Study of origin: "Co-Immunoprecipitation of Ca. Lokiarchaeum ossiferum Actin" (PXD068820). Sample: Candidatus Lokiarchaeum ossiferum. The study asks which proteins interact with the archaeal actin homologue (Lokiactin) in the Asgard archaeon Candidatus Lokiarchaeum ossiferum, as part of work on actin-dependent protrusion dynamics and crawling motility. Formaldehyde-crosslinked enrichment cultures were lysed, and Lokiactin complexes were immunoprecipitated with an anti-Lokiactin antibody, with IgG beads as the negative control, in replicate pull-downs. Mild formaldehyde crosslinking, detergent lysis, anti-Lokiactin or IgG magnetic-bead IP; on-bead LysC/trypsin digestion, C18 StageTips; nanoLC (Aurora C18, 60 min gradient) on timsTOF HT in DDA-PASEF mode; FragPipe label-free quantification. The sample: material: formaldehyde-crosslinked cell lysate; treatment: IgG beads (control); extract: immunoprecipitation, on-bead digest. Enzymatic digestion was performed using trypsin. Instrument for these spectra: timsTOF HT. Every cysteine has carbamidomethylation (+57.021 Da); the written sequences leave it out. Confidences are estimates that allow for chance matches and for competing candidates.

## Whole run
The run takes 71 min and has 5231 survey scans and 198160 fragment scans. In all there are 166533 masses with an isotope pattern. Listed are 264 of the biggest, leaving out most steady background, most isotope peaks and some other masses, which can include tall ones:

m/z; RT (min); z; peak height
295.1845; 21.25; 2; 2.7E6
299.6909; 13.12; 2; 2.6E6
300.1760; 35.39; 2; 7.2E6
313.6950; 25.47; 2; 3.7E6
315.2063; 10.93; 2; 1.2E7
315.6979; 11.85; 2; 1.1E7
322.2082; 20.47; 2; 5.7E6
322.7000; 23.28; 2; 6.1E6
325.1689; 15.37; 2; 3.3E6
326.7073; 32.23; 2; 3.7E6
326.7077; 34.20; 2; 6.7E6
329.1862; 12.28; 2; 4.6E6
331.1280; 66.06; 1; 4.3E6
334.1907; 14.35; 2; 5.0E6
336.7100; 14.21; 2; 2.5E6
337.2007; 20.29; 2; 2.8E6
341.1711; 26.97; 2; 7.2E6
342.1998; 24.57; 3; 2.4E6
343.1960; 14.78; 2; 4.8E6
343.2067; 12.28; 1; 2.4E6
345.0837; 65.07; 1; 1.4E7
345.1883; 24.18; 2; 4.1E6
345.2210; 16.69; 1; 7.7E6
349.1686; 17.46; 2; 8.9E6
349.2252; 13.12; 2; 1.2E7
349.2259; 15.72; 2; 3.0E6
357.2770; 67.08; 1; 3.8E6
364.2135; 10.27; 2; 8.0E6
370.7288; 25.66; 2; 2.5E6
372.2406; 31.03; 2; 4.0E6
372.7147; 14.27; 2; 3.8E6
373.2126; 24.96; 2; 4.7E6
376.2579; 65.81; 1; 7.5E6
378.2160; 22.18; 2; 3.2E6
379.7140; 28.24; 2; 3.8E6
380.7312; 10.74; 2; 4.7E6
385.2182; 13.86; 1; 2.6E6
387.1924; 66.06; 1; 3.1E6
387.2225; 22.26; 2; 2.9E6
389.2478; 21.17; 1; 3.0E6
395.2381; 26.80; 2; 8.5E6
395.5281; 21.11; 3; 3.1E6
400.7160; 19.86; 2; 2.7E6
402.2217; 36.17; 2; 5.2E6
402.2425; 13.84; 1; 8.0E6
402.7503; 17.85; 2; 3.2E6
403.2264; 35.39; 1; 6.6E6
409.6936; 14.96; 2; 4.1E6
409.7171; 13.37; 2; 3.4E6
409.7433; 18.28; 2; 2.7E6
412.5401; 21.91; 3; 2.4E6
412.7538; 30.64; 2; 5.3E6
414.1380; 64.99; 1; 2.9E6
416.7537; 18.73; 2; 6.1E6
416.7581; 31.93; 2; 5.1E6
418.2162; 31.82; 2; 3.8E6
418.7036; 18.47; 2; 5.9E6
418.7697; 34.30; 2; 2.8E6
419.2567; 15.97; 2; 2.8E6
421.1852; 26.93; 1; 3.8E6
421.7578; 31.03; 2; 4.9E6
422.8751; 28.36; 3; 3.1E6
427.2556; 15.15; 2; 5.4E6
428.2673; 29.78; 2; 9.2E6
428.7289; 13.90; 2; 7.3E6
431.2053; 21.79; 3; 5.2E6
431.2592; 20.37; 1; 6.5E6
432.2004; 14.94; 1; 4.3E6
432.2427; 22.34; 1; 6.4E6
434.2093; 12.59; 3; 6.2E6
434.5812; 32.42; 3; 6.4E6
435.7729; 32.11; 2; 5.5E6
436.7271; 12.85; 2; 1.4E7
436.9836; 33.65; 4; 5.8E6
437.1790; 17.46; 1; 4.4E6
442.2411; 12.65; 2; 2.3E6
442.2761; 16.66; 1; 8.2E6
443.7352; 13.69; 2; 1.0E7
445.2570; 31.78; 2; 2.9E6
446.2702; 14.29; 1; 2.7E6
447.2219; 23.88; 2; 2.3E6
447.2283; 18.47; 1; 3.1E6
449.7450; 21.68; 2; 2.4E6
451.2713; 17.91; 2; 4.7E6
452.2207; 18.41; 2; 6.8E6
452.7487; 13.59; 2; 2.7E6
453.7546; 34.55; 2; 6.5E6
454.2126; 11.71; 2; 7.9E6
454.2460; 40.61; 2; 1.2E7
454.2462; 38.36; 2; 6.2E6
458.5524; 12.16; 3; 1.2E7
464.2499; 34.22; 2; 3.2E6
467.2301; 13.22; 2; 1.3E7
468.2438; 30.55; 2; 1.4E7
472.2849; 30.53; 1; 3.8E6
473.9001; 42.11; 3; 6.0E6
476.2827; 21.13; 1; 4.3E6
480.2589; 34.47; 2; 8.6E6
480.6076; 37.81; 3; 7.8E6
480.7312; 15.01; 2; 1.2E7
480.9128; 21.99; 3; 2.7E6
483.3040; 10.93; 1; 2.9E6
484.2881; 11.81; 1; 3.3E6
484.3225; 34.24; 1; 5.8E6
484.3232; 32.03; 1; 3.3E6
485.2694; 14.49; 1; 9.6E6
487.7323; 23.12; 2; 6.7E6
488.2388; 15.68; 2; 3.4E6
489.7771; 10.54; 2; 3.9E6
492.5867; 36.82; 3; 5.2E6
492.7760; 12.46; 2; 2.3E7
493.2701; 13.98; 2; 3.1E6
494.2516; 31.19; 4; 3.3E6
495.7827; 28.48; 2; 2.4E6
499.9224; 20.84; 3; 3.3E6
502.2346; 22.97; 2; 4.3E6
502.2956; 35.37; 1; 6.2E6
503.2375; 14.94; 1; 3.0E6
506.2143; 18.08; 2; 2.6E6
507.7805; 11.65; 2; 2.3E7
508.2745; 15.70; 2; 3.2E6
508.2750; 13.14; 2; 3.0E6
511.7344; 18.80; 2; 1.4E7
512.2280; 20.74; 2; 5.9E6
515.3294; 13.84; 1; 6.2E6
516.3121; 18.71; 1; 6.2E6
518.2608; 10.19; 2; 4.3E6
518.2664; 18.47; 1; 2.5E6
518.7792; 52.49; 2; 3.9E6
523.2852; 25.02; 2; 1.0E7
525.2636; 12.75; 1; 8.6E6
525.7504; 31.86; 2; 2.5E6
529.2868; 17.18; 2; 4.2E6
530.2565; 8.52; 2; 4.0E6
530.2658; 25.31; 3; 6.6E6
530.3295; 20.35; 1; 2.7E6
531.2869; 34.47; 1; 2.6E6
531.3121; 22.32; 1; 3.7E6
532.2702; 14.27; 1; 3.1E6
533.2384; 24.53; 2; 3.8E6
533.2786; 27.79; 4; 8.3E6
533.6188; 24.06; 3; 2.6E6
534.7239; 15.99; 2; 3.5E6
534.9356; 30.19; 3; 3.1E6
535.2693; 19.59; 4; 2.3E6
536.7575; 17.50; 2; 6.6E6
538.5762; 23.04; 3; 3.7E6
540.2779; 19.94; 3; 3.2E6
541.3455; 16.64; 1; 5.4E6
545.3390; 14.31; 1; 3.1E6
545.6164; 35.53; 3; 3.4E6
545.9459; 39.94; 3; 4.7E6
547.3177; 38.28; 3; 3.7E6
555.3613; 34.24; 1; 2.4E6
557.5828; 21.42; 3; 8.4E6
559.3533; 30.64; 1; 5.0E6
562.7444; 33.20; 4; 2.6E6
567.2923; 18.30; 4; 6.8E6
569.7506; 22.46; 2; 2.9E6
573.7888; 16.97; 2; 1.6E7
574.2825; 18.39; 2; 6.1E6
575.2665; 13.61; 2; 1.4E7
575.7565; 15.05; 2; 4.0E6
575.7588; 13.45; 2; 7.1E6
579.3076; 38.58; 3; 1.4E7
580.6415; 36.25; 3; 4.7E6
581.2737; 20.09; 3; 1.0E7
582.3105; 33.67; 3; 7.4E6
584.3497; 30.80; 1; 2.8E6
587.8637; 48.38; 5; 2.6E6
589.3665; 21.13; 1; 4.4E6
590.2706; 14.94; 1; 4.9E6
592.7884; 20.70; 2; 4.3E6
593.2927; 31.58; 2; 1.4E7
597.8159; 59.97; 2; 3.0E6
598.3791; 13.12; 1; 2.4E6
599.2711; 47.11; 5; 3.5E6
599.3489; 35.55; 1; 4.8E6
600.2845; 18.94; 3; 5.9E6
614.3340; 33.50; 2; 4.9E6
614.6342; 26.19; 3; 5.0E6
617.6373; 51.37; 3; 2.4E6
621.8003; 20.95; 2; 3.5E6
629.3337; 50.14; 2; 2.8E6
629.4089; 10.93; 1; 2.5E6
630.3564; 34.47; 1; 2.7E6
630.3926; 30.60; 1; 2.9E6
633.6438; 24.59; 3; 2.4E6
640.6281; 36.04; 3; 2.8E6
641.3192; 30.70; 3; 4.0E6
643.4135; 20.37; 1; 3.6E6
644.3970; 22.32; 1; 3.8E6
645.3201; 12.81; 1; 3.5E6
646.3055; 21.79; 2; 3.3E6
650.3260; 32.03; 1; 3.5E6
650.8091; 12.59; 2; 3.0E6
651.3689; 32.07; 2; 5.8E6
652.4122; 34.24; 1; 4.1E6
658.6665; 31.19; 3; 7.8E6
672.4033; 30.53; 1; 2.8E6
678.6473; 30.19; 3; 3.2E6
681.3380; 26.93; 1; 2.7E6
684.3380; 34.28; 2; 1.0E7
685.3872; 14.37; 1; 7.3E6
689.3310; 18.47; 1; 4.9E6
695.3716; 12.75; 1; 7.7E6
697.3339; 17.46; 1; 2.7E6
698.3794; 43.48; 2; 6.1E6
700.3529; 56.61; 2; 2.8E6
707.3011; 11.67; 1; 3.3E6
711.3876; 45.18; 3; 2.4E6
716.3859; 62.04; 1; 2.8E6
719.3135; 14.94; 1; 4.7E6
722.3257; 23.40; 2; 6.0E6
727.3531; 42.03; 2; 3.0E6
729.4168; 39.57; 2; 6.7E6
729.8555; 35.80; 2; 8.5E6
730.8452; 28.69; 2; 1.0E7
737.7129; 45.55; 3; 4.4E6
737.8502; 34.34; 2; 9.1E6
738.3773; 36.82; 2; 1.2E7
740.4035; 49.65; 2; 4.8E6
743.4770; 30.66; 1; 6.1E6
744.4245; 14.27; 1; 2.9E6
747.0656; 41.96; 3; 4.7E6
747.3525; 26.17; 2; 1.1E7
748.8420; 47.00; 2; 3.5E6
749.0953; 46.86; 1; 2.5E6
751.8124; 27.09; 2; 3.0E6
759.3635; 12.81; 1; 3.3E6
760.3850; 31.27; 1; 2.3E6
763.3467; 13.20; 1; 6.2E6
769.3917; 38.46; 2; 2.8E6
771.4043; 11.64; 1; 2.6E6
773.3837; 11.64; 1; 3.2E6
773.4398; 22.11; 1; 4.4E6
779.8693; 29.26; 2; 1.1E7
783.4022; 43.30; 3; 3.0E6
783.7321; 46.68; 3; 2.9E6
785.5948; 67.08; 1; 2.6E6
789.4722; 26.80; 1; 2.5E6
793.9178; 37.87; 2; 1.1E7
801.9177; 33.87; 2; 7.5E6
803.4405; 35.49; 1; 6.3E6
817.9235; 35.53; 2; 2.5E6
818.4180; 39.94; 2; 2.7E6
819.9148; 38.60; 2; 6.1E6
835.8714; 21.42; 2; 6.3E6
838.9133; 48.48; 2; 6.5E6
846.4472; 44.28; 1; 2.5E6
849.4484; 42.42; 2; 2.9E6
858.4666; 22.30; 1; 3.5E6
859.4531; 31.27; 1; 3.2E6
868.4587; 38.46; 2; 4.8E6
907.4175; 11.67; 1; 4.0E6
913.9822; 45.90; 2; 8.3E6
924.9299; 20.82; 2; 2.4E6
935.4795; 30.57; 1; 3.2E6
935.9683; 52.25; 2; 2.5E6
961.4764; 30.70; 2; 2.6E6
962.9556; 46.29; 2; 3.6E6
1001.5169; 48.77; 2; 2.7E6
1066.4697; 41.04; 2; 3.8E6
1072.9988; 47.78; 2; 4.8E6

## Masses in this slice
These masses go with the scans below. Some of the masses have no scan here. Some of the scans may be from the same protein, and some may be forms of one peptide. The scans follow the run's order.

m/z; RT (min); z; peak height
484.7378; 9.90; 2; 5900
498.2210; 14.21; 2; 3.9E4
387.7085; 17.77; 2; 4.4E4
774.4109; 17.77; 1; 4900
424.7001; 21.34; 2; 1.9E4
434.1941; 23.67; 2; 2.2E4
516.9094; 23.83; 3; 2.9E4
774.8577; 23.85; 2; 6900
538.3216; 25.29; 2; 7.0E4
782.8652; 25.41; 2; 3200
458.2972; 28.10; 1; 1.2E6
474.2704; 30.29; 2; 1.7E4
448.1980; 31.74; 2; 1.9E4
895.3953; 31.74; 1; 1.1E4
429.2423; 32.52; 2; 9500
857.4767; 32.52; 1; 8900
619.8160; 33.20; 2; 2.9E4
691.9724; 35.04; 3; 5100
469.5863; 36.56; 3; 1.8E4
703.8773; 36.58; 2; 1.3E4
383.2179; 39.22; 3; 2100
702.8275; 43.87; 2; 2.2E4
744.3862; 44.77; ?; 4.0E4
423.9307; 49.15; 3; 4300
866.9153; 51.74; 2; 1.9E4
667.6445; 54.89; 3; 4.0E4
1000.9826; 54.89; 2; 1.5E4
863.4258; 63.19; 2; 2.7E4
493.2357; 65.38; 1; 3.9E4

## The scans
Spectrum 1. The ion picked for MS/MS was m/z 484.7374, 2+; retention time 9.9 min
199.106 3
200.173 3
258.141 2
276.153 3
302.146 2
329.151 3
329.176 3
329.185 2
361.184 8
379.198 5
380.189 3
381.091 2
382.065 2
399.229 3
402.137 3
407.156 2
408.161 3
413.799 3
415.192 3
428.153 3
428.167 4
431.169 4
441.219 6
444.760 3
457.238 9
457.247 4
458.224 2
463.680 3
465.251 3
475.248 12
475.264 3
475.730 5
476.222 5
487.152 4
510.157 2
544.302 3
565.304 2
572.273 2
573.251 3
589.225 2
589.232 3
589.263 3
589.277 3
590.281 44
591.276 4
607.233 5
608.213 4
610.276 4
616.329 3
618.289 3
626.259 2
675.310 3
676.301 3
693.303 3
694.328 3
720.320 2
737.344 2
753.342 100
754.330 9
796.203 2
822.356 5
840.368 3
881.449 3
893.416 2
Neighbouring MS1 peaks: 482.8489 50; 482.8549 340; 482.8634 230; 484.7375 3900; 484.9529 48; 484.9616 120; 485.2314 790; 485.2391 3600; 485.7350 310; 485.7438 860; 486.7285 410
Peptide matches:
1) SKYDQAEK: 99%
From: Tungsten-containing aldehyde ferredoxin oxidoreductase (NEF87_000184, A0ABY6HK49)
Matched peaks: y6 = 753.342, y5 = 590.281, y4 = 475.248, y4-H2O = 457.238, b3-H2O = 361.184, y7²⁺ = 441.219, prec-NH3²⁺ = 476.222, b3 = 379.198, b7 = 822.356, prec-H2O²⁺ = 475.730, y7 = 881.449, b6-NH3 = 676.301, y5-NH3 = 573.251, b6-H2O = 675.310, b2-NH3 = 199.106, y2 = 276.153, y2-H2O = 258.141, internal YDQ = 407.156, y5-H2O = 572.273, y3-H2O = 329.185, y4-NH3 = 458.224

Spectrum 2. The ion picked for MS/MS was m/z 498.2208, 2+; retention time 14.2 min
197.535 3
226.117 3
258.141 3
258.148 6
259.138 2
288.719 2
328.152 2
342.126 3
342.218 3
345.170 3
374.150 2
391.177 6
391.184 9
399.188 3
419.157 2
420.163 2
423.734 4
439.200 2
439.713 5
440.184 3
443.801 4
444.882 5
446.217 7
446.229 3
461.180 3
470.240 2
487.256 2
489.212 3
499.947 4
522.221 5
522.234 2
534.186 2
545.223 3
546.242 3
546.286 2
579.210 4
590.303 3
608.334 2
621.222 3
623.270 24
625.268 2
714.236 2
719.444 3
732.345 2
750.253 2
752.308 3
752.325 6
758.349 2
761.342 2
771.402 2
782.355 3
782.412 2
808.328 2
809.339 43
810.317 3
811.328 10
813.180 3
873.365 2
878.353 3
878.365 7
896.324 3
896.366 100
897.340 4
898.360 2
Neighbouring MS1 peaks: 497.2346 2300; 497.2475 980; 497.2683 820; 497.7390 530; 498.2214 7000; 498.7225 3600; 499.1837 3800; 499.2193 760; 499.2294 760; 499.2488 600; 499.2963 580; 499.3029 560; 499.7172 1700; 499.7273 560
Peptide matches:
1) VSGETMDEK: 99%
From: Tungsten-containing aldehyde ferredoxin oxidoreductase (NEF87_000184, A0ABY6HK49)
Matched peaks: y8 = 896.366, y7 = 809.339, y5 = 623.270, y3 = 391.184, y2-H2O = 258.148, y4 = 522.221, b3-H2O = 226.117, y6 = 752.308, prec-H2O²⁺ = 489.212, y8-H2O = 878.353, y3-NH3 = 374.150, internal GETM = 419.157

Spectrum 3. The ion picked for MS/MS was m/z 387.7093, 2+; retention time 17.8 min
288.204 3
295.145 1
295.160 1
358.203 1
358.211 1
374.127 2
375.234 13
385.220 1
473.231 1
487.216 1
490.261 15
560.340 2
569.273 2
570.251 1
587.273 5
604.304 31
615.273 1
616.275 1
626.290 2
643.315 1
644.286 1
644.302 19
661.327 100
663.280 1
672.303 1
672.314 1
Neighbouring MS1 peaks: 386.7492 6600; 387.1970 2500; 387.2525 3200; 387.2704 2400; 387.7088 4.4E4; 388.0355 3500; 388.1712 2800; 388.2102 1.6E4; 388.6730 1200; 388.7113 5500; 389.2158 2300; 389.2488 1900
Peptide matches:
1) LGNDSIR: 99%
From: Tungsten-containing aldehyde ferredoxin oxidoreductase (NEF87_000184, A0ABY6HK49)
Matched peaks: y6 = 661.327, y5 = 604.304, y6-NH3 = 644.302, y4 = 490.261, y3 = 375.234, y5-NH3 = 587.273, y2 = 288.204, internal GNDS = 374.127, y3-NH3 = 358.211, b5 = 487.216, y6-H2O = 643.315, y4-NH3 = 473.231

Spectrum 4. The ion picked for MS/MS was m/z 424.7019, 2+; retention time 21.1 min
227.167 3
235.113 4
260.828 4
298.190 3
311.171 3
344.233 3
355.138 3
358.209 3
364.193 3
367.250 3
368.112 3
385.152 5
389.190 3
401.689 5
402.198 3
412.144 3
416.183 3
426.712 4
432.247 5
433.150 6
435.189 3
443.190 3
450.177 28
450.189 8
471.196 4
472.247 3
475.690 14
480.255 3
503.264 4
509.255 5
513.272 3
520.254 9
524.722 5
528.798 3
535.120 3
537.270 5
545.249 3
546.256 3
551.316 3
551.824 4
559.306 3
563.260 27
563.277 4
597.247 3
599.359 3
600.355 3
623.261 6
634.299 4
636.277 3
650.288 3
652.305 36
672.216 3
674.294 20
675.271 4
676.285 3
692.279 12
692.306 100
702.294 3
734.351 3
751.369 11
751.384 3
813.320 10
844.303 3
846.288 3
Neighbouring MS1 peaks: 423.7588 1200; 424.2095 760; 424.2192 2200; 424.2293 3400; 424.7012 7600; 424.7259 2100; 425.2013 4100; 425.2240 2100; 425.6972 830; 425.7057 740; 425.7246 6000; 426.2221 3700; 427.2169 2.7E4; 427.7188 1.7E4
Peptide matches:
1) GVELCDR: 80%
From: Tungsten-containing aldehyde ferredoxin oxidoreductase (NEF87_000184, A0ABY6HK49), if the peptide is right
Matched peaks: y5 = 692.306, y3 = 450.177, y4 = 563.260, b6 = 674.294, y3-NH3 = 433.150, y5-NH3 = 675.271, prec-NH3²⁺ = 416.183, y4-H2O = 545.249

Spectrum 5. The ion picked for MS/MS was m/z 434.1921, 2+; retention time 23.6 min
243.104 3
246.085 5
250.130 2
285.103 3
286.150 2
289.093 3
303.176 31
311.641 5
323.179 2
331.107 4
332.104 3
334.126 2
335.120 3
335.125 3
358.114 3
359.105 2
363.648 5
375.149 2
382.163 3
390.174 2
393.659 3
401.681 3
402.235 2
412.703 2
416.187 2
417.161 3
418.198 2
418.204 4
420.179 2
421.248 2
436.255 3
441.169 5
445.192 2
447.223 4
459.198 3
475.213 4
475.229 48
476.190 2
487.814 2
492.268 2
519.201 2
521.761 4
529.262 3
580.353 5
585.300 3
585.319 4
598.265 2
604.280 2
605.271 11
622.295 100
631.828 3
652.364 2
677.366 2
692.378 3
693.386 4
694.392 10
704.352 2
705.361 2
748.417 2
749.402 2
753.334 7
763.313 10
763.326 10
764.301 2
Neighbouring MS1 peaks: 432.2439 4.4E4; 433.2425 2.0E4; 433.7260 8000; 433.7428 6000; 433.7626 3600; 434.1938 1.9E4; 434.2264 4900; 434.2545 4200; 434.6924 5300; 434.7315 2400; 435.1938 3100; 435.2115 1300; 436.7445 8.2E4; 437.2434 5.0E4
Peptide matches:
1) NMFGDQR: 99%
From: Tungsten-containing aldehyde ferredoxin oxidoreductase (NEF87_000184, A0ABY6HK49)
Matched peaks: y5 = 622.295, y4 = 475.229, y2 = 303.176, y5-NH3 = 605.271, y6 = 753.334, y3 = 418.204, y5-H2O = 604.280, b3-H2O = 375.149, y2-NH3 = 286.150

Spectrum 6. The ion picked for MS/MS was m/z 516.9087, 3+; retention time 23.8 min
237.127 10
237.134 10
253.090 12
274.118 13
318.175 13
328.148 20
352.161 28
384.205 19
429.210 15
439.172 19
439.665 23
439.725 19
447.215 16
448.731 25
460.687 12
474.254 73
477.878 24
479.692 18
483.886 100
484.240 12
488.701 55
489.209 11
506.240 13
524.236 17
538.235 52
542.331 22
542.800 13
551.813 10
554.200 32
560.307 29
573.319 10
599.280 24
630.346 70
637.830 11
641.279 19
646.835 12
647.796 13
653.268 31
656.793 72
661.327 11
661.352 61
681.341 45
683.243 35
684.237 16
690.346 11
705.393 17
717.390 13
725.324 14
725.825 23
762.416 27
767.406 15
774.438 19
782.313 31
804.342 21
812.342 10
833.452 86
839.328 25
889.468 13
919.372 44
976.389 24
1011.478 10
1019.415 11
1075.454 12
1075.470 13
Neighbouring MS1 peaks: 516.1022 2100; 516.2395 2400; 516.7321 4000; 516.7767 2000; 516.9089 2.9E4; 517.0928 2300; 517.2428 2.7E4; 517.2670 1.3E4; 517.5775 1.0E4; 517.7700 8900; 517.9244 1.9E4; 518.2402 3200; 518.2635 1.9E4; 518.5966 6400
Peptide matches:
1) VHDWDEHGVPTEK: 99%
From: Tungsten-containing aldehyde ferredoxin oxidoreductase (NEF87_000184, A0ABY6HK49)
Matched peaks: y12³⁺ = 483.886, y4 = 474.254, y11²⁺ = 656.793, y6 = 630.346, b8²⁺ = 488.701, b4 = 538.235, b7 = 919.372, internal HDWD = 554.200, b6 = 782.313, b5 = 653.268, b3 = 352.161, y8²⁺ = 448.731, b8 = 976.389, y10²⁺ = 599.280, y12²⁺ M+1 = 725.825, internal PTE = 328.148, y7²⁺ = 384.205, internal HDW = 439.172, y8-H2O²⁺ = 439.725, b8-H2O²⁺ = 479.692, y7 = 767.406, y12²⁺ = 725.324, y9²⁺ = 506.240, y11-H2O²⁺ = 647.796, b9 = 1075.454, b2 = 237.134, y9 = 1011.478, y5 = 573.319

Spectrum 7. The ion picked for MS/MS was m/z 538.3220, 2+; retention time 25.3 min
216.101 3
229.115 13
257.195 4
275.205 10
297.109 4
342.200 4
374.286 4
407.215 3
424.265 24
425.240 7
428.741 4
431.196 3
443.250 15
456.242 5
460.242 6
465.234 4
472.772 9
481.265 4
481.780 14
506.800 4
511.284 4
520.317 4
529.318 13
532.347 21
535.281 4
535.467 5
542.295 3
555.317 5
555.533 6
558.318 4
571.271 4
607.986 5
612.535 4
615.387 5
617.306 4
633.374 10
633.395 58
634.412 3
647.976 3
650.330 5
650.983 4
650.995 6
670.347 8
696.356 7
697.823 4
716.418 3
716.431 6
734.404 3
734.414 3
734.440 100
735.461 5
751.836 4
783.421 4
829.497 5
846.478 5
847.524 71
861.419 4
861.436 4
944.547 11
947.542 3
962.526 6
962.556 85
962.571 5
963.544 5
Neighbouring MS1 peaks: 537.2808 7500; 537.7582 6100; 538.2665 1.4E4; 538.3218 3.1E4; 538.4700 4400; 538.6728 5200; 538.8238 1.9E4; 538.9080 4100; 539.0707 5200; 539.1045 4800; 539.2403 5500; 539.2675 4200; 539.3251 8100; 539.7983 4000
Peptide matches:
1) IDLTTGTVKK: 99%
From: Tungsten-containing aldehyde ferredoxin oxidoreductase (NEF87_000184, A0ABY6HK49)
Matched peaks: y7 = 734.440, y9 = 962.556, y8 = 847.524, y6 = 633.395, y8²⁺ = 424.265, y5 = 532.347, b4 = 443.250, y9²⁺ = 481.780, prec-H2O²⁺ = 529.318, b2 = 229.115, y9-H2O = 944.547, y2 = 275.205, y9-H2O²⁺ = 472.772, b4-H2O = 425.240, y7-H2O = 716.431, y6-H2O = 615.387, b8-H2O = 783.421, y2-H2O = 257.195, b3 = 342.200

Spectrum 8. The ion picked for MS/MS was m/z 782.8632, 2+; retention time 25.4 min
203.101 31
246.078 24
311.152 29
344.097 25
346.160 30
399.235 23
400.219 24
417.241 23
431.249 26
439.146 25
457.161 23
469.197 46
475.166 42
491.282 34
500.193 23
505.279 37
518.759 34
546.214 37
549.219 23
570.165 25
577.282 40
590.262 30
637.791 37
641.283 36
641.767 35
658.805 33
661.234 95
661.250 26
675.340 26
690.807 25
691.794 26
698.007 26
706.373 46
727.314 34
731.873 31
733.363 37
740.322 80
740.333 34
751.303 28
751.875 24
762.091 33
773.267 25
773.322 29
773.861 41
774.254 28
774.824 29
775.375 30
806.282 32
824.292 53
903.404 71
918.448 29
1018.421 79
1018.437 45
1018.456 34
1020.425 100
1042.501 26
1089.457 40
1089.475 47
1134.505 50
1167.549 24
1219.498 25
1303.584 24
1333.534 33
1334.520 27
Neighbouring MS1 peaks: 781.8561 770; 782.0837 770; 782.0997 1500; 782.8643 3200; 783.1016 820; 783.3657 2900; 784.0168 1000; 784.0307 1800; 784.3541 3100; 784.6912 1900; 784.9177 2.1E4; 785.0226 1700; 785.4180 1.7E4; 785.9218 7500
Peptide matches:
1) IAVM(+15.99)GCGQGGENLSR: 90%
From: Tungsten-containing aldehyde ferredoxin oxidoreductase (NEF87_000184, A0ABY6HK49)
Matched peaks: y11 = 1134.505, prec-H2O²⁺ = 773.861, y13-CH4SO²⁺ = 658.805, y6 = 675.340, y13²⁺ = 690.807, b13 = 1303.584

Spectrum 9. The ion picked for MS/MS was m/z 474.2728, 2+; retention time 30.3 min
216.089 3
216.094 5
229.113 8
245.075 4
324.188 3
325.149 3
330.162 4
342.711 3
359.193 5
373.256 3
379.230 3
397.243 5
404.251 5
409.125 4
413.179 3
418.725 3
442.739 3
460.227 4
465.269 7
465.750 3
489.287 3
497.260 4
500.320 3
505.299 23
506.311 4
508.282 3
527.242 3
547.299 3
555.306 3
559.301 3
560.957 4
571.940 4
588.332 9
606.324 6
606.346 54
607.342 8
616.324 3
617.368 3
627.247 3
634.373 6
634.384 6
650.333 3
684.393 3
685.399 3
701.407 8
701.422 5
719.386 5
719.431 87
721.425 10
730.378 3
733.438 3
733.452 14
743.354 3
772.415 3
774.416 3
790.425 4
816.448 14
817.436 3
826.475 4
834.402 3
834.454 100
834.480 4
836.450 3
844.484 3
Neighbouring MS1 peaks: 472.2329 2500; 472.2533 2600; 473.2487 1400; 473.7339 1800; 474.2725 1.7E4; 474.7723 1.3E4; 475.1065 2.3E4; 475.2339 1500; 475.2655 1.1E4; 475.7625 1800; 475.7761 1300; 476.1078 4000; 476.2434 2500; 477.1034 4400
Compared with scan 7, this peptide measures about 128.10 Da lighter. Moved by the same mass: scan 7's y5 to 404.251 (y4 here), y6 to 505.299 (y5 here), y7 to 606.346 (y6 here), y8 to 719.431 (y7 here), y9 to 834.454 (y8 here).
Peptide matches:
1) IDLTTGTVK: 99%
From: Tungsten-containing aldehyde ferredoxin oxidoreductase (NEF87_000184, A0ABY6HK49)
Matched peaks: y8 = 834.454, y7 = 719.431, y6 = 606.346, y5 = 505.299, y8-H2O = 816.448, y6-H2O = 588.332, prec-H2O²⁺ = 465.269, y7-H2O = 701.422, y4 = 404.251, internal TGTV = 359.193, y8-NH3 = 817.436

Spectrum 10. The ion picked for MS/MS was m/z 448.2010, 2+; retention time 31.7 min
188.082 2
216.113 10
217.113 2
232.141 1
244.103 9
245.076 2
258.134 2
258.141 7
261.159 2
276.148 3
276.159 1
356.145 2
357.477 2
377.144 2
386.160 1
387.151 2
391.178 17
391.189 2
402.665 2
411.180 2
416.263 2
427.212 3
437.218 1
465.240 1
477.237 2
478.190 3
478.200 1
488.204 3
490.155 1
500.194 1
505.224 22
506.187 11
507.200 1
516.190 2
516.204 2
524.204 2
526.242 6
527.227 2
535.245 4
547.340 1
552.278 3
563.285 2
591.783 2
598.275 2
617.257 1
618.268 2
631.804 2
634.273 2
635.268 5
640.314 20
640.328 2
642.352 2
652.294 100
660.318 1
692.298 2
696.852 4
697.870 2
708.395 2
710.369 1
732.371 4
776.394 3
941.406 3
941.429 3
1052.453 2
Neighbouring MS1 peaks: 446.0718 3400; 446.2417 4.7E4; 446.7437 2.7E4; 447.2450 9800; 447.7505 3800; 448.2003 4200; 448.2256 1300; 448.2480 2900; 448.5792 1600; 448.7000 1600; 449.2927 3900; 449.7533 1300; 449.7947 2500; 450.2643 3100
Peptide matches:
1) GWFNDEK: 90%
From: Tungsten-containing aldehyde ferredoxin oxidoreductase (NEF87_000184, A0ABY6HK49)
Matched peaks: y5 = 652.294, b4 = 505.224, b3 = 391.178, internal FNDE = 506.187, a2 = 216.113, y2-H2O = 258.141, y5-NH3 = 635.268, y4-NH3 = 488.204, y5-H2O = 634.273, internal FND = 377.144, y6-NH3²⁺ = 411.180, internal DE = 245.076, y2 = 276.159

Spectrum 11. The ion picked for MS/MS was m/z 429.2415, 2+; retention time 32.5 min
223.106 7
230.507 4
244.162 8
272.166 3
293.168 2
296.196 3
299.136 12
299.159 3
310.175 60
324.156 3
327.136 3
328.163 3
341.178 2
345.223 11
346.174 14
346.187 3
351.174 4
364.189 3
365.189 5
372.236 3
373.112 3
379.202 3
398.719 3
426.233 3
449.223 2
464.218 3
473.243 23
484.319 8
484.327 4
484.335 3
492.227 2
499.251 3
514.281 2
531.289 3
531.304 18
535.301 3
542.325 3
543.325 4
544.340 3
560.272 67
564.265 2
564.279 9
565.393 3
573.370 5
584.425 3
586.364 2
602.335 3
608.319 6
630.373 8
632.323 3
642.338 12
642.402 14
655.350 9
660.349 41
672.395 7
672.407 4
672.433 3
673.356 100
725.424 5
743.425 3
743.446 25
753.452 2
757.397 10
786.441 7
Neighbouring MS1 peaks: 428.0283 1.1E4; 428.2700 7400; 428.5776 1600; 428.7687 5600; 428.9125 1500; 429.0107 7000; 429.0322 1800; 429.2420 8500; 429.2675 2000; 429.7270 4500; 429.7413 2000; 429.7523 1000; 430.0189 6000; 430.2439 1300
Peptide matches:
1) AILSYYK: 98%
From: Tungsten-containing aldehyde ferredoxin oxidoreductase (NEF87_000184, A0ABY6HK49)
Matched peaks: y5 = 673.356, y4 = 560.272, y2 = 310.175, y3 = 473.243, internal LSY-H2O = 346.174, y5-H2O = 655.350, y6 = 786.441, internal LSY = 364.189, internal YY = 327.136

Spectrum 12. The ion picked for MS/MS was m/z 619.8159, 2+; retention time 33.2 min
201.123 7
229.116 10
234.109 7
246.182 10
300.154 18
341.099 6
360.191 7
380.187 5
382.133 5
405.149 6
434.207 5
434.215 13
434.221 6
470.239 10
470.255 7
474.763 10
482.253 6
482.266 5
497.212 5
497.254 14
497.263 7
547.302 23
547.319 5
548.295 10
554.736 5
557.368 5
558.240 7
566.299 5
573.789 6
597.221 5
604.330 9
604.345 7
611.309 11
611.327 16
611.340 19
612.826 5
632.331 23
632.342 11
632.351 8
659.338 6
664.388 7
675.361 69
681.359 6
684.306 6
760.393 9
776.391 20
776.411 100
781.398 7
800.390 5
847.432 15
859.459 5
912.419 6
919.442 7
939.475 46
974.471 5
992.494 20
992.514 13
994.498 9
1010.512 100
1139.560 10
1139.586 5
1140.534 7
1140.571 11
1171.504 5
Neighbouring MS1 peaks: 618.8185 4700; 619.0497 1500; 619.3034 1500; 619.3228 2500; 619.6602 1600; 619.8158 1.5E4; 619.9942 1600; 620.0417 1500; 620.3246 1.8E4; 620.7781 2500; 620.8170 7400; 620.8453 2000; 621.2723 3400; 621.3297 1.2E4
Peptide matches:
1) VEAYTQICVR: 99%
From: Tungsten-containing aldehyde ferredoxin oxidoreductase (NEF87_000184, A0ABY6HK49)
Matched peaks: y8 = 1010.512, y6 = 776.411, y5 = 675.361, y7 = 939.475, y4 = 547.302, y8-H2O = 992.494, b3 = 300.154, y8-NH3²⁺ = 497.254, y9 M+1 = 1140.571, prec-NH3²⁺ = 611.309, y7²⁺ = 470.239, b2 = 229.116, y9 = 1139.560, a2 = 201.123, y3 = 434.221

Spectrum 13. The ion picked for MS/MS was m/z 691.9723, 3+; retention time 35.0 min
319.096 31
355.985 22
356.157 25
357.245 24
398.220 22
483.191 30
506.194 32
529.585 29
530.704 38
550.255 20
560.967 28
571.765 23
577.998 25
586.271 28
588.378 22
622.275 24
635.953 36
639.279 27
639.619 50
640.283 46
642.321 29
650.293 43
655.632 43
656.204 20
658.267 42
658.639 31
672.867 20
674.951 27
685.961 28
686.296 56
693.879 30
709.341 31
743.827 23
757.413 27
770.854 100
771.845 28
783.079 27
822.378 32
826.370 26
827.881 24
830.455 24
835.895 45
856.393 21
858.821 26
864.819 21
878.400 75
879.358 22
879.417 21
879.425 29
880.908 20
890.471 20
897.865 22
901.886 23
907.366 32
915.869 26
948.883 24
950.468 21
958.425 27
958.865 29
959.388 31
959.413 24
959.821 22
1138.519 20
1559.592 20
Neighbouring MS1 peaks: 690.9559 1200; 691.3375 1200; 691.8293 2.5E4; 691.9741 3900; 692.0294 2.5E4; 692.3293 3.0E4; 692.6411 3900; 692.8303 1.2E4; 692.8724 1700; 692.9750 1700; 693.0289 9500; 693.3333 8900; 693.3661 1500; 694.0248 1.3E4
Peptide matches:
1) TGCSQCPIACDHLCGIPK: 90%
From: Tungsten-containing aldehyde ferredoxin oxidoreductase (NEF87_000184, A0ABY6HK49)
Matched peaks: y13²⁺ = 770.854, y15²⁺ = 878.400, prec-NH3³⁺ = 686.296, y16³⁺ M+1 = 639.619, b16-NH3²⁺ = 907.366, y11²⁺ = 642.321, prec-H2O³⁺ = 685.961, y16³⁺ = 639.279, y16²⁺ = 958.425, b16²⁺ = 915.869, y14-NH3²⁺ = 826.370, y3 = 357.245, y9²⁺ = 550.255

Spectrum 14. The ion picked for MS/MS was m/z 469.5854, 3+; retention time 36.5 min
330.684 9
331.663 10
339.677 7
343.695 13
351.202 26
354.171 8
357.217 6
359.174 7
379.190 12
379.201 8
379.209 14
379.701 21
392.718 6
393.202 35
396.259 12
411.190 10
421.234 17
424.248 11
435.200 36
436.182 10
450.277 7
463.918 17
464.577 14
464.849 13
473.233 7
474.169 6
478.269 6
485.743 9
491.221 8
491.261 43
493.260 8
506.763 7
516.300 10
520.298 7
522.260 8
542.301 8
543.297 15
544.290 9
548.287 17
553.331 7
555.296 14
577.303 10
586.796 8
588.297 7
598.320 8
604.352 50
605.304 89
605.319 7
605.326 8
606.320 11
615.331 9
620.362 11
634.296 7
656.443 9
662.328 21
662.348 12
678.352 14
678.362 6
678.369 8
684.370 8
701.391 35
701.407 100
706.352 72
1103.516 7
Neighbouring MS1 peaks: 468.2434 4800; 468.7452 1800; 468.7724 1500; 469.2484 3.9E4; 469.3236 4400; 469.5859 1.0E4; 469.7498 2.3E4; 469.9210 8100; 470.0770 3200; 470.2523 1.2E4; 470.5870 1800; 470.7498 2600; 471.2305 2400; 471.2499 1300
Peptide matches:
1) YRDLGTPINVMK: 99%
From: Tungsten-containing aldehyde ferredoxin oxidoreductase (NEF87_000184, A0ABY6HK49)
Matched peaks: y6 = 701.407, b5 = 605.304, b6 = 706.352, y5 = 604.352, y4 = 491.261, b3 = 435.200, b7-H2O²⁺ = 393.202, y6²⁺ = 351.202, b4 = 548.287, y8-H2O²⁺ = 421.234, prec-NH3³⁺ = 463.918, internal PINVM = 555.296, y10²⁺ = 544.290, y6-NH3 = 684.370, b9-H2O²⁺ = 506.763, y9-NH3²⁺ = 478.269, a6 = 678.362, y7-H2O²⁺ = 392.718

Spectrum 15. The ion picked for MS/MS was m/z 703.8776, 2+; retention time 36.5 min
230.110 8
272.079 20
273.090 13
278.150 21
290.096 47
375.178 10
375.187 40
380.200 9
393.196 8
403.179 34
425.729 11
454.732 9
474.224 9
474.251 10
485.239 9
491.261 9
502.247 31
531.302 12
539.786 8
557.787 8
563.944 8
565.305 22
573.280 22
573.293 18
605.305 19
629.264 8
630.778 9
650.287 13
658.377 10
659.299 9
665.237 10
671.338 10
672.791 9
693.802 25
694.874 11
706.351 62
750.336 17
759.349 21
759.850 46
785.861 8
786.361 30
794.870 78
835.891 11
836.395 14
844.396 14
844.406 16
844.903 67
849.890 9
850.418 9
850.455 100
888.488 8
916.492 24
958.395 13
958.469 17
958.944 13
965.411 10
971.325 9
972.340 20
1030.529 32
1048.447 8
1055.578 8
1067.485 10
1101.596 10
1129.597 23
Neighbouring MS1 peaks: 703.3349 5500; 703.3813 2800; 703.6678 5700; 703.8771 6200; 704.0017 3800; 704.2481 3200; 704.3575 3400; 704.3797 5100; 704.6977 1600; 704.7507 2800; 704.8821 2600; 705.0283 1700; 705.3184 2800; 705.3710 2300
The same neutral mass as scan 14, at another charge and at about the same time. The peaks in common include scan 14's b5, b6 and y4.
Peptide matches:
1) YRDLGTPINVMK: 90%
From: Tungsten-containing aldehyde ferredoxin oxidoreductase (NEF87_000184, A0ABY6HK49)
Matched peaks: b6 = 706.351, b9 = 1030.529, b8 = 916.492, b10 = 1129.597, b10²⁺ = 565.305, y2 = 278.150, b5 = 605.305, prec-H2O²⁺ = 694.874, a10 = 1101.596, y4 = 491.261, a8 = 888.488, b7-H2O²⁺ = 393.196

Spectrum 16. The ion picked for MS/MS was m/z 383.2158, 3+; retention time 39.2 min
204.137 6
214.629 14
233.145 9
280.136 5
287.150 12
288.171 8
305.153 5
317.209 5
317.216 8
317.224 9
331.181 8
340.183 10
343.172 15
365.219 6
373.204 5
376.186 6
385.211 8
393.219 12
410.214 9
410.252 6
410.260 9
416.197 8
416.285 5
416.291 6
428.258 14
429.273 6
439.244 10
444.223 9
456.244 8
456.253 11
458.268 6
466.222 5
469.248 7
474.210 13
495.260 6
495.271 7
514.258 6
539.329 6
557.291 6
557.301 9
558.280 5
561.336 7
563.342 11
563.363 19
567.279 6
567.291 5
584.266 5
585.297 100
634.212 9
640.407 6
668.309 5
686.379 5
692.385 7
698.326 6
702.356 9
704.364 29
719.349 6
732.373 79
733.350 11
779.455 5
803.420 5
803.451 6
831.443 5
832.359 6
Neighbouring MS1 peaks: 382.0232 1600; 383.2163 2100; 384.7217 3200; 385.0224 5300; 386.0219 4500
Peptide matches:
1) ERGLEFVIGK: 90%
From: Tungsten-containing aldehyde ferredoxin oxidoreductase (NEF87_000184, A0ABY6HK49)
Matched peaks: b5 = 585.297, b6 = 732.373, y5 = 563.363, b3 = 343.172, a4 = 428.258, b4 = 456.253, a5 = 557.301, y3 = 317.216, y8³⁺ = 288.171, y6 = 692.385, y2 = 204.137, internal EFV = 376.186, b5-H2O = 567.291, b7 = 831.443, y4 = 416.285

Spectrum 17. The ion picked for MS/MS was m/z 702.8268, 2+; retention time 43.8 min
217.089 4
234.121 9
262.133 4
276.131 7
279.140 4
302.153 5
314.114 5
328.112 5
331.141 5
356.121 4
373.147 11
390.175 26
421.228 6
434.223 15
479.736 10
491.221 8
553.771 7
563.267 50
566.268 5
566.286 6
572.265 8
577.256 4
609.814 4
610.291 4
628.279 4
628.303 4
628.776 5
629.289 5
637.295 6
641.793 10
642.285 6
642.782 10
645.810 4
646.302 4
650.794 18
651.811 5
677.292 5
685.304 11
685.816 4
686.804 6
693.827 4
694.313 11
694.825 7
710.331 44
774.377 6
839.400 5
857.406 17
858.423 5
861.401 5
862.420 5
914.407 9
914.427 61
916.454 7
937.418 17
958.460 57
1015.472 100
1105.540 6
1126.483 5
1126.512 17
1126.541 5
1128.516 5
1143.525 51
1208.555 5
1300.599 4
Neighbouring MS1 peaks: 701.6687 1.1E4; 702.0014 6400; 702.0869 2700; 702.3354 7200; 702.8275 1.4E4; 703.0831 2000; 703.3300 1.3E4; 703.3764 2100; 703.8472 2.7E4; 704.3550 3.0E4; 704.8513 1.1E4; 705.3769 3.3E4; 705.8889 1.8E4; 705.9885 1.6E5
Peptide matches:
1) NFQTGFFETADK: 99%
From: Tungsten-containing aldehyde ferredoxin oxidoreductase (NEF87_000184, A0ABY6HK49)
Matched peaks: y9 = 1015.472, y8 = 914.427, b10 = 1143.525, y5 = 563.267, y6 = 710.331, b3 = 390.175, y7 = 857.406, y10-NH3 = 1126.512, y4 = 434.223, prec-NH3²⁺ = 694.313, b3-NH3 = 373.147, a2 = 234.121, y10²⁺ = 572.265, b4 = 491.221, internal FQ = 276.131, y11-NH3²⁺ = 637.295, b10-NH3 = 1126.483, b6-H2O = 677.292, y7-H2O = 839.400, prec-H2O²⁺ = 693.827, y11²⁺ = 645.810

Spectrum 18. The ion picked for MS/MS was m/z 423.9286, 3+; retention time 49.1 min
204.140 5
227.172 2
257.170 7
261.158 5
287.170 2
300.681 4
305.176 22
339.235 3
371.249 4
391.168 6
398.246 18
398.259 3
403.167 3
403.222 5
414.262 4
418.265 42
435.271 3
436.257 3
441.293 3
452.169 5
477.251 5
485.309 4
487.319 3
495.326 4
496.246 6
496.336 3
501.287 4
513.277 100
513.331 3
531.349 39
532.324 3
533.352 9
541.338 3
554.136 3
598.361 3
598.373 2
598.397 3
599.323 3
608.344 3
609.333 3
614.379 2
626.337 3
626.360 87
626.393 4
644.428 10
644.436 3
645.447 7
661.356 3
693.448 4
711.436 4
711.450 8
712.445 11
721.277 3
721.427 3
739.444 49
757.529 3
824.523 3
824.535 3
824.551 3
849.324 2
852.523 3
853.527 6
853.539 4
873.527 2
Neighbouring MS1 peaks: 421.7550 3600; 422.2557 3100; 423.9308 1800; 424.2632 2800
Peptide matches:
1) RAGIDLLIITGK: 90%
From: Tungsten-containing aldehyde ferredoxin oxidoreductase (NEF87_000184, A0ABY6HK49)
Matched peaks: b5 = 513.277, b6 = 626.360, b7 = 739.444, y4 = 418.265, y5 = 531.349, y3 = 305.176, b4 = 398.246, a7 = 711.450, a3 = 257.170, b5-NH3 = 496.246, y6 = 644.436, b6-H2O = 608.344, y7 = 757.529, a6 = 598.361, y5-H2O = 513.331, b8 = 852.523, b6-NH3 = 609.333, b7-H2O = 721.427, a8 = 824.535, y3-H2O = 287.170

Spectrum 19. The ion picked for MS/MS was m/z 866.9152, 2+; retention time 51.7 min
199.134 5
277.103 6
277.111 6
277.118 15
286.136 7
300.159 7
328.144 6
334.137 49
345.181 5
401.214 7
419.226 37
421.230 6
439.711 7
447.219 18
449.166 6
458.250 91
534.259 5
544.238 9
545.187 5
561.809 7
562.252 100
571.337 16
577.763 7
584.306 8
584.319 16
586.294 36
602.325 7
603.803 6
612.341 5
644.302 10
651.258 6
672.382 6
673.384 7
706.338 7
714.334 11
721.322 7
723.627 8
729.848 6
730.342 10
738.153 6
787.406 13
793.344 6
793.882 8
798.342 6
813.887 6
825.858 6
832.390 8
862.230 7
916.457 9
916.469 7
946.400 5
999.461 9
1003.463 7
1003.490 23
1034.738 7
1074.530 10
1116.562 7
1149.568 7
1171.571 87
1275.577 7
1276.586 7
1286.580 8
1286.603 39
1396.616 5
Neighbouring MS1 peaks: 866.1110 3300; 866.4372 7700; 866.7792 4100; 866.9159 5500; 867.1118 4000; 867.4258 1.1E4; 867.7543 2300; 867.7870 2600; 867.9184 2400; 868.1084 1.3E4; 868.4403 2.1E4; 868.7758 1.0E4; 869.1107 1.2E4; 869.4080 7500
Peptide matches:
1) FEGIDPASEDTLPWR: 99%
From: Tungsten-containing aldehyde ferredoxin oxidoreductase (NEF87_000184, A0ABY6HK49)
Matched peaks: b5 = 562.252, y3 = 458.250, y10 = 1171.571, b3 = 334.137, y11 = 1286.603, a4 = 419.226, y10²⁺ = 586.294, y8 = 1003.490, b4 = 447.219, y4 = 571.337, b2 = 277.118, y6 = 787.406, b7 = 730.342, y9 = 1074.530, b5-H2O = 544.238, y7 = 916.457, b12 = 1275.577, b12 M+1 = 1276.586, y5 = 672.382, a5 = 534.259, b9 = 946.400

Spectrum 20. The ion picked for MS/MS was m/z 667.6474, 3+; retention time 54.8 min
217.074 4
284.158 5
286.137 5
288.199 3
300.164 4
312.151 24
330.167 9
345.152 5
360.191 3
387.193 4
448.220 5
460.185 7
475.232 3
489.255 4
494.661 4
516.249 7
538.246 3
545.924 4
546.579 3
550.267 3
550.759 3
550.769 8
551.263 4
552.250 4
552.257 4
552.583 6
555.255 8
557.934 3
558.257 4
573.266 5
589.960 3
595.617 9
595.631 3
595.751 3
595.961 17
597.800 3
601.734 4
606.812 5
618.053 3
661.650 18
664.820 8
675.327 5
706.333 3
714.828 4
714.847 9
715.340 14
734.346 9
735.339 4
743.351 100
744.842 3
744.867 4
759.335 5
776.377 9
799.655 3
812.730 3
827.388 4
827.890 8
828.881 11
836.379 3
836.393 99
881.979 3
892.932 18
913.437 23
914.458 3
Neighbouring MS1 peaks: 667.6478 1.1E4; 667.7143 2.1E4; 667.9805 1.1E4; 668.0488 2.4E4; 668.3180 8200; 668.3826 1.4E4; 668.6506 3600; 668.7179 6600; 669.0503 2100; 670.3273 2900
Peptide matches:
1) DTLWGTDIWHTEEEIR: 99%
From: Tungsten-containing aldehyde ferredoxin oxidoreductase (NEF87_000184, A0ABY6HK49)
Matched peaks: y12²⁺ = 743.351, y13²⁺ = 836.393, b3-H2O = 312.151, y7 = 913.437, y14²⁺ = 892.932, prec-H2O³⁺ = 661.650, y11²⁺ = 714.847, b3 = 330.167, y6 = 776.377, y12-H2O²⁺ = 734.346, b5-H2O = 555.255, y13-NH3²⁺ = 827.890, b4 = 516.249, internal WGTD = 460.185, b5 = 573.266, y5 = 675.327, y9²⁺ = 606.812, y7-H2O²⁺ = 448.220, y13-H2O²⁺ = 827.388, internal DIWH = 552.257, y13³⁺ = 557.934, y9-H2O²⁺ = 597.800, y8²⁺ = 550.267, y2 = 288.199, y11-NH3²⁺ = 706.333

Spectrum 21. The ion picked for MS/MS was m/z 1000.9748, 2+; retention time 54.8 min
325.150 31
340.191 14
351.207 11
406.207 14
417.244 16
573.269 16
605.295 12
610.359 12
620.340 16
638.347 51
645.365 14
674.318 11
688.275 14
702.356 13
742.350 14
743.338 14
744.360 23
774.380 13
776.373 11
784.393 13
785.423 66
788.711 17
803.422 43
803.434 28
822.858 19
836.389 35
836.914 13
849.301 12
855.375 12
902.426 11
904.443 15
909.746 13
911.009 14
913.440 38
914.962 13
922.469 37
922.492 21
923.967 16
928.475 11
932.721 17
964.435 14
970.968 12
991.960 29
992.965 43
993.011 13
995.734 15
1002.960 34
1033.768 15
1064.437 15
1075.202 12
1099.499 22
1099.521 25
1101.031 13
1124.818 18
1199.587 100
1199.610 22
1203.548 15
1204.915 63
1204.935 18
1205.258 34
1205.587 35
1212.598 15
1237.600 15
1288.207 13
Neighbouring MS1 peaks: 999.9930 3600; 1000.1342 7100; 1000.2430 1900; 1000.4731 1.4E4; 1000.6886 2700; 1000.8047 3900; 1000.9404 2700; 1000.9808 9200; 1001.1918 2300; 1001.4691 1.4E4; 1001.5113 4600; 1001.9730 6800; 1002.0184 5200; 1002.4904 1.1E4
Same neutral mass as scan 20, at another charge and at about the same time. Recurring here: scan 20's b5, y6, y7, y12²⁺ and y13²⁺.
Peptide matches:
1) DTLWGTDIWHTEEEIR: 99%
From: Tungsten-containing aldehyde ferredoxin oxidoreductase (NEF87_000184, A0ABY6HK49)
Matched peaks: y7 = 913.440, y13²⁺ = 836.389, prec-H2O²⁺ = 991.960, y8 = 1099.521, y3 = 417.244, b5 = 573.269, y9 = 1212.598, y12²⁺ = 743.338, b6 = 674.318, y6 = 776.373, b8 = 902.426

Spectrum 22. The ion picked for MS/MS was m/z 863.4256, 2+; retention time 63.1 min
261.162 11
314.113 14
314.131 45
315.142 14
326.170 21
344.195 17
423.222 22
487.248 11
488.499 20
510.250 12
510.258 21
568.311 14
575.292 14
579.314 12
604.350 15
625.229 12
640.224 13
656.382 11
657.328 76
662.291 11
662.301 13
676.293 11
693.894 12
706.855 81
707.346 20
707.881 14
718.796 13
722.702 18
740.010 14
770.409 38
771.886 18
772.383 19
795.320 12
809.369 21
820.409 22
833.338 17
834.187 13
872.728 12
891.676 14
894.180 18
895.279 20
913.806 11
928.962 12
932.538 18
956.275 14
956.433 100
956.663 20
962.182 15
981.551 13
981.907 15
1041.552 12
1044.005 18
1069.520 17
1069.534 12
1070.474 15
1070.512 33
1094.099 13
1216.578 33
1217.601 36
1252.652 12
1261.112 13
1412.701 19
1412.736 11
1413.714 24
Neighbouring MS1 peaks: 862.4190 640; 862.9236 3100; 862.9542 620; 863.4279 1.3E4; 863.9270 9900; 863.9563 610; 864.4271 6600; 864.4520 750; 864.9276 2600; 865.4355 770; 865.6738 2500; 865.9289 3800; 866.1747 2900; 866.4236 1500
Peptide matches:
1) SPEPVFIFFDDDAVK: 90%
From: Tungsten-containing aldehyde ferredoxin oxidoreductase (NEF87_000184, A0ABY6HK49)
Matched peaks: y8 = 956.433, y12²⁺ = 706.855, b6 = 657.328, b3 = 314.131, b7 = 770.409, y10 = 1216.578, y12 M+1 = 1413.714, internal PEPV = 423.222, b5 = 510.258, y7 = 809.369, internal EPV = 326.170, y12 = 1412.701, internal PVF = 344.195, y9 = 1069.520, internal PVFIF = 604.350, y6 = 662.301

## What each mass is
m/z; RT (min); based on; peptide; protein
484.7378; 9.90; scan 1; SKYDQAEK; Tungsten-containing aldehyde ferredoxin oxidoreductase (A0ABY6HK49)
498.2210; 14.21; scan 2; VSGETMDEK; Tungsten-containing aldehyde ferredoxin oxidoreductase (A0ABY6HK49)
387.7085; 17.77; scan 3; LGNDSIR; Tungsten-containing aldehyde ferredoxin oxidoreductase (A0ABY6HK49)
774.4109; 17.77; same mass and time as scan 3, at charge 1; LGNDSIR; Tungsten-containing aldehyde ferredoxin oxidoreductase (A0ABY6HK49)
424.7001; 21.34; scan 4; GVELCDR (uncertain); Tungsten-containing aldehyde ferredoxin oxidoreductase (A0ABY6HK49), if the peptide is right
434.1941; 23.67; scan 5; NMFGDQR; Tungsten-containing aldehyde ferredoxin oxidoreductase (A0ABY6HK49)
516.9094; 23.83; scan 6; VHDWDEHGVPTEK; Tungsten-containing aldehyde ferredoxin oxidoreductase (A0ABY6HK49)
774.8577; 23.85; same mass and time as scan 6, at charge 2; VHDWDEHGVPTEK; Tungsten-containing aldehyde ferredoxin oxidoreductase (A0ABY6HK49)
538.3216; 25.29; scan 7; IDLTTGTVKK; Tungsten-containing aldehyde ferredoxin oxidoreductase (A0ABY6HK49)
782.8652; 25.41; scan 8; IAVM(+15.99)GCGQGGENLSR; Tungsten-containing aldehyde ferredoxin oxidoreductase (A0ABY6HK49)
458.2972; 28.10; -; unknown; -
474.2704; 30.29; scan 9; IDLTTGTVK; Tungsten-containing aldehyde ferredoxin oxidoreductase (A0ABY6HK49)
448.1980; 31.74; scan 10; GWFNDEK; Tungsten-containing aldehyde ferredoxin oxidoreductase (A0ABY6HK49)
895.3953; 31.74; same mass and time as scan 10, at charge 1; GWFNDEK; Tungsten-containing aldehyde ferredoxin oxidoreductase (A0ABY6HK49)
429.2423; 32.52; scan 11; AILSYYK; Tungsten-containing aldehyde ferredoxin oxidoreductase (A0ABY6HK49)
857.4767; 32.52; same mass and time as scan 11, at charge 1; AILSYYK; Tungsten-containing aldehyde ferredoxin oxidoreductase (A0ABY6HK49)
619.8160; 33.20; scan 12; VEAYTQICVR; Tungsten-containing aldehyde ferredoxin oxidoreductase (A0ABY6HK49)
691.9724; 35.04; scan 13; TGCSQCPIACDHLCGIPK; Tungsten-containing aldehyde ferredoxin oxidoreductase (A0ABY6HK49)
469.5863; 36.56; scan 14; YRDLGTPINVMK; Tungsten-containing aldehyde ferredoxin oxidoreductase (A0ABY6HK49)
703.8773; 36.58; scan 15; YRDLGTPINVMK; Tungsten-containing aldehyde ferredoxin oxidoreductase (A0ABY6HK49)
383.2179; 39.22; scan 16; ERGLEFVIGK; Tungsten-containing aldehyde ferredoxin oxidoreductase (A0ABY6HK49)
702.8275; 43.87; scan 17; NFQTGFFETADK; Tungsten-containing aldehyde ferredoxin oxidoreductase (A0ABY6HK49)
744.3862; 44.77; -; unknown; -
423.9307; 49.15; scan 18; RAGIDLLIITGK; Tungsten-containing aldehyde ferredoxin oxidoreductase (A0ABY6HK49)
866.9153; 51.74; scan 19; FEGIDPASEDTLPWR; Tungsten-containing aldehyde ferredoxin oxidoreductase (A0ABY6HK49)
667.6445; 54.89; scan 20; DTLWGTDIWHTEEEIR; Tungsten-containing aldehyde ferredoxin oxidoreductase (A0ABY6HK49)
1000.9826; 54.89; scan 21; DTLWGTDIWHTEEEIR; Tungsten-containing aldehyde ferredoxin oxidoreductase (A0ABY6HK49)
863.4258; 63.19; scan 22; SPEPVFIFFDDDAVK; Tungsten-containing aldehyde ferredoxin oxidoreductase (A0ABY6HK49)
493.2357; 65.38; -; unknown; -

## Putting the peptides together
- Scans 1, 2, 3, 5, 6, 7, 8, 9, 10, 11, 12, 13, 14, 15, 16, 17, 18, 19, 20, 21 and 22: 19 peptides of Tungsten-containing aldehyde ferredoxin oxidoreductase (NEF87_000184, A0ABY6HK49). These scans cover residues 2-21, 105-131, 137-174, 238-249, 260-280, 286-303, 420-426, 477-484, 557-571, 584-590, 595-614 and 618-627 of its 628 residues. Scan 4 may belong here too.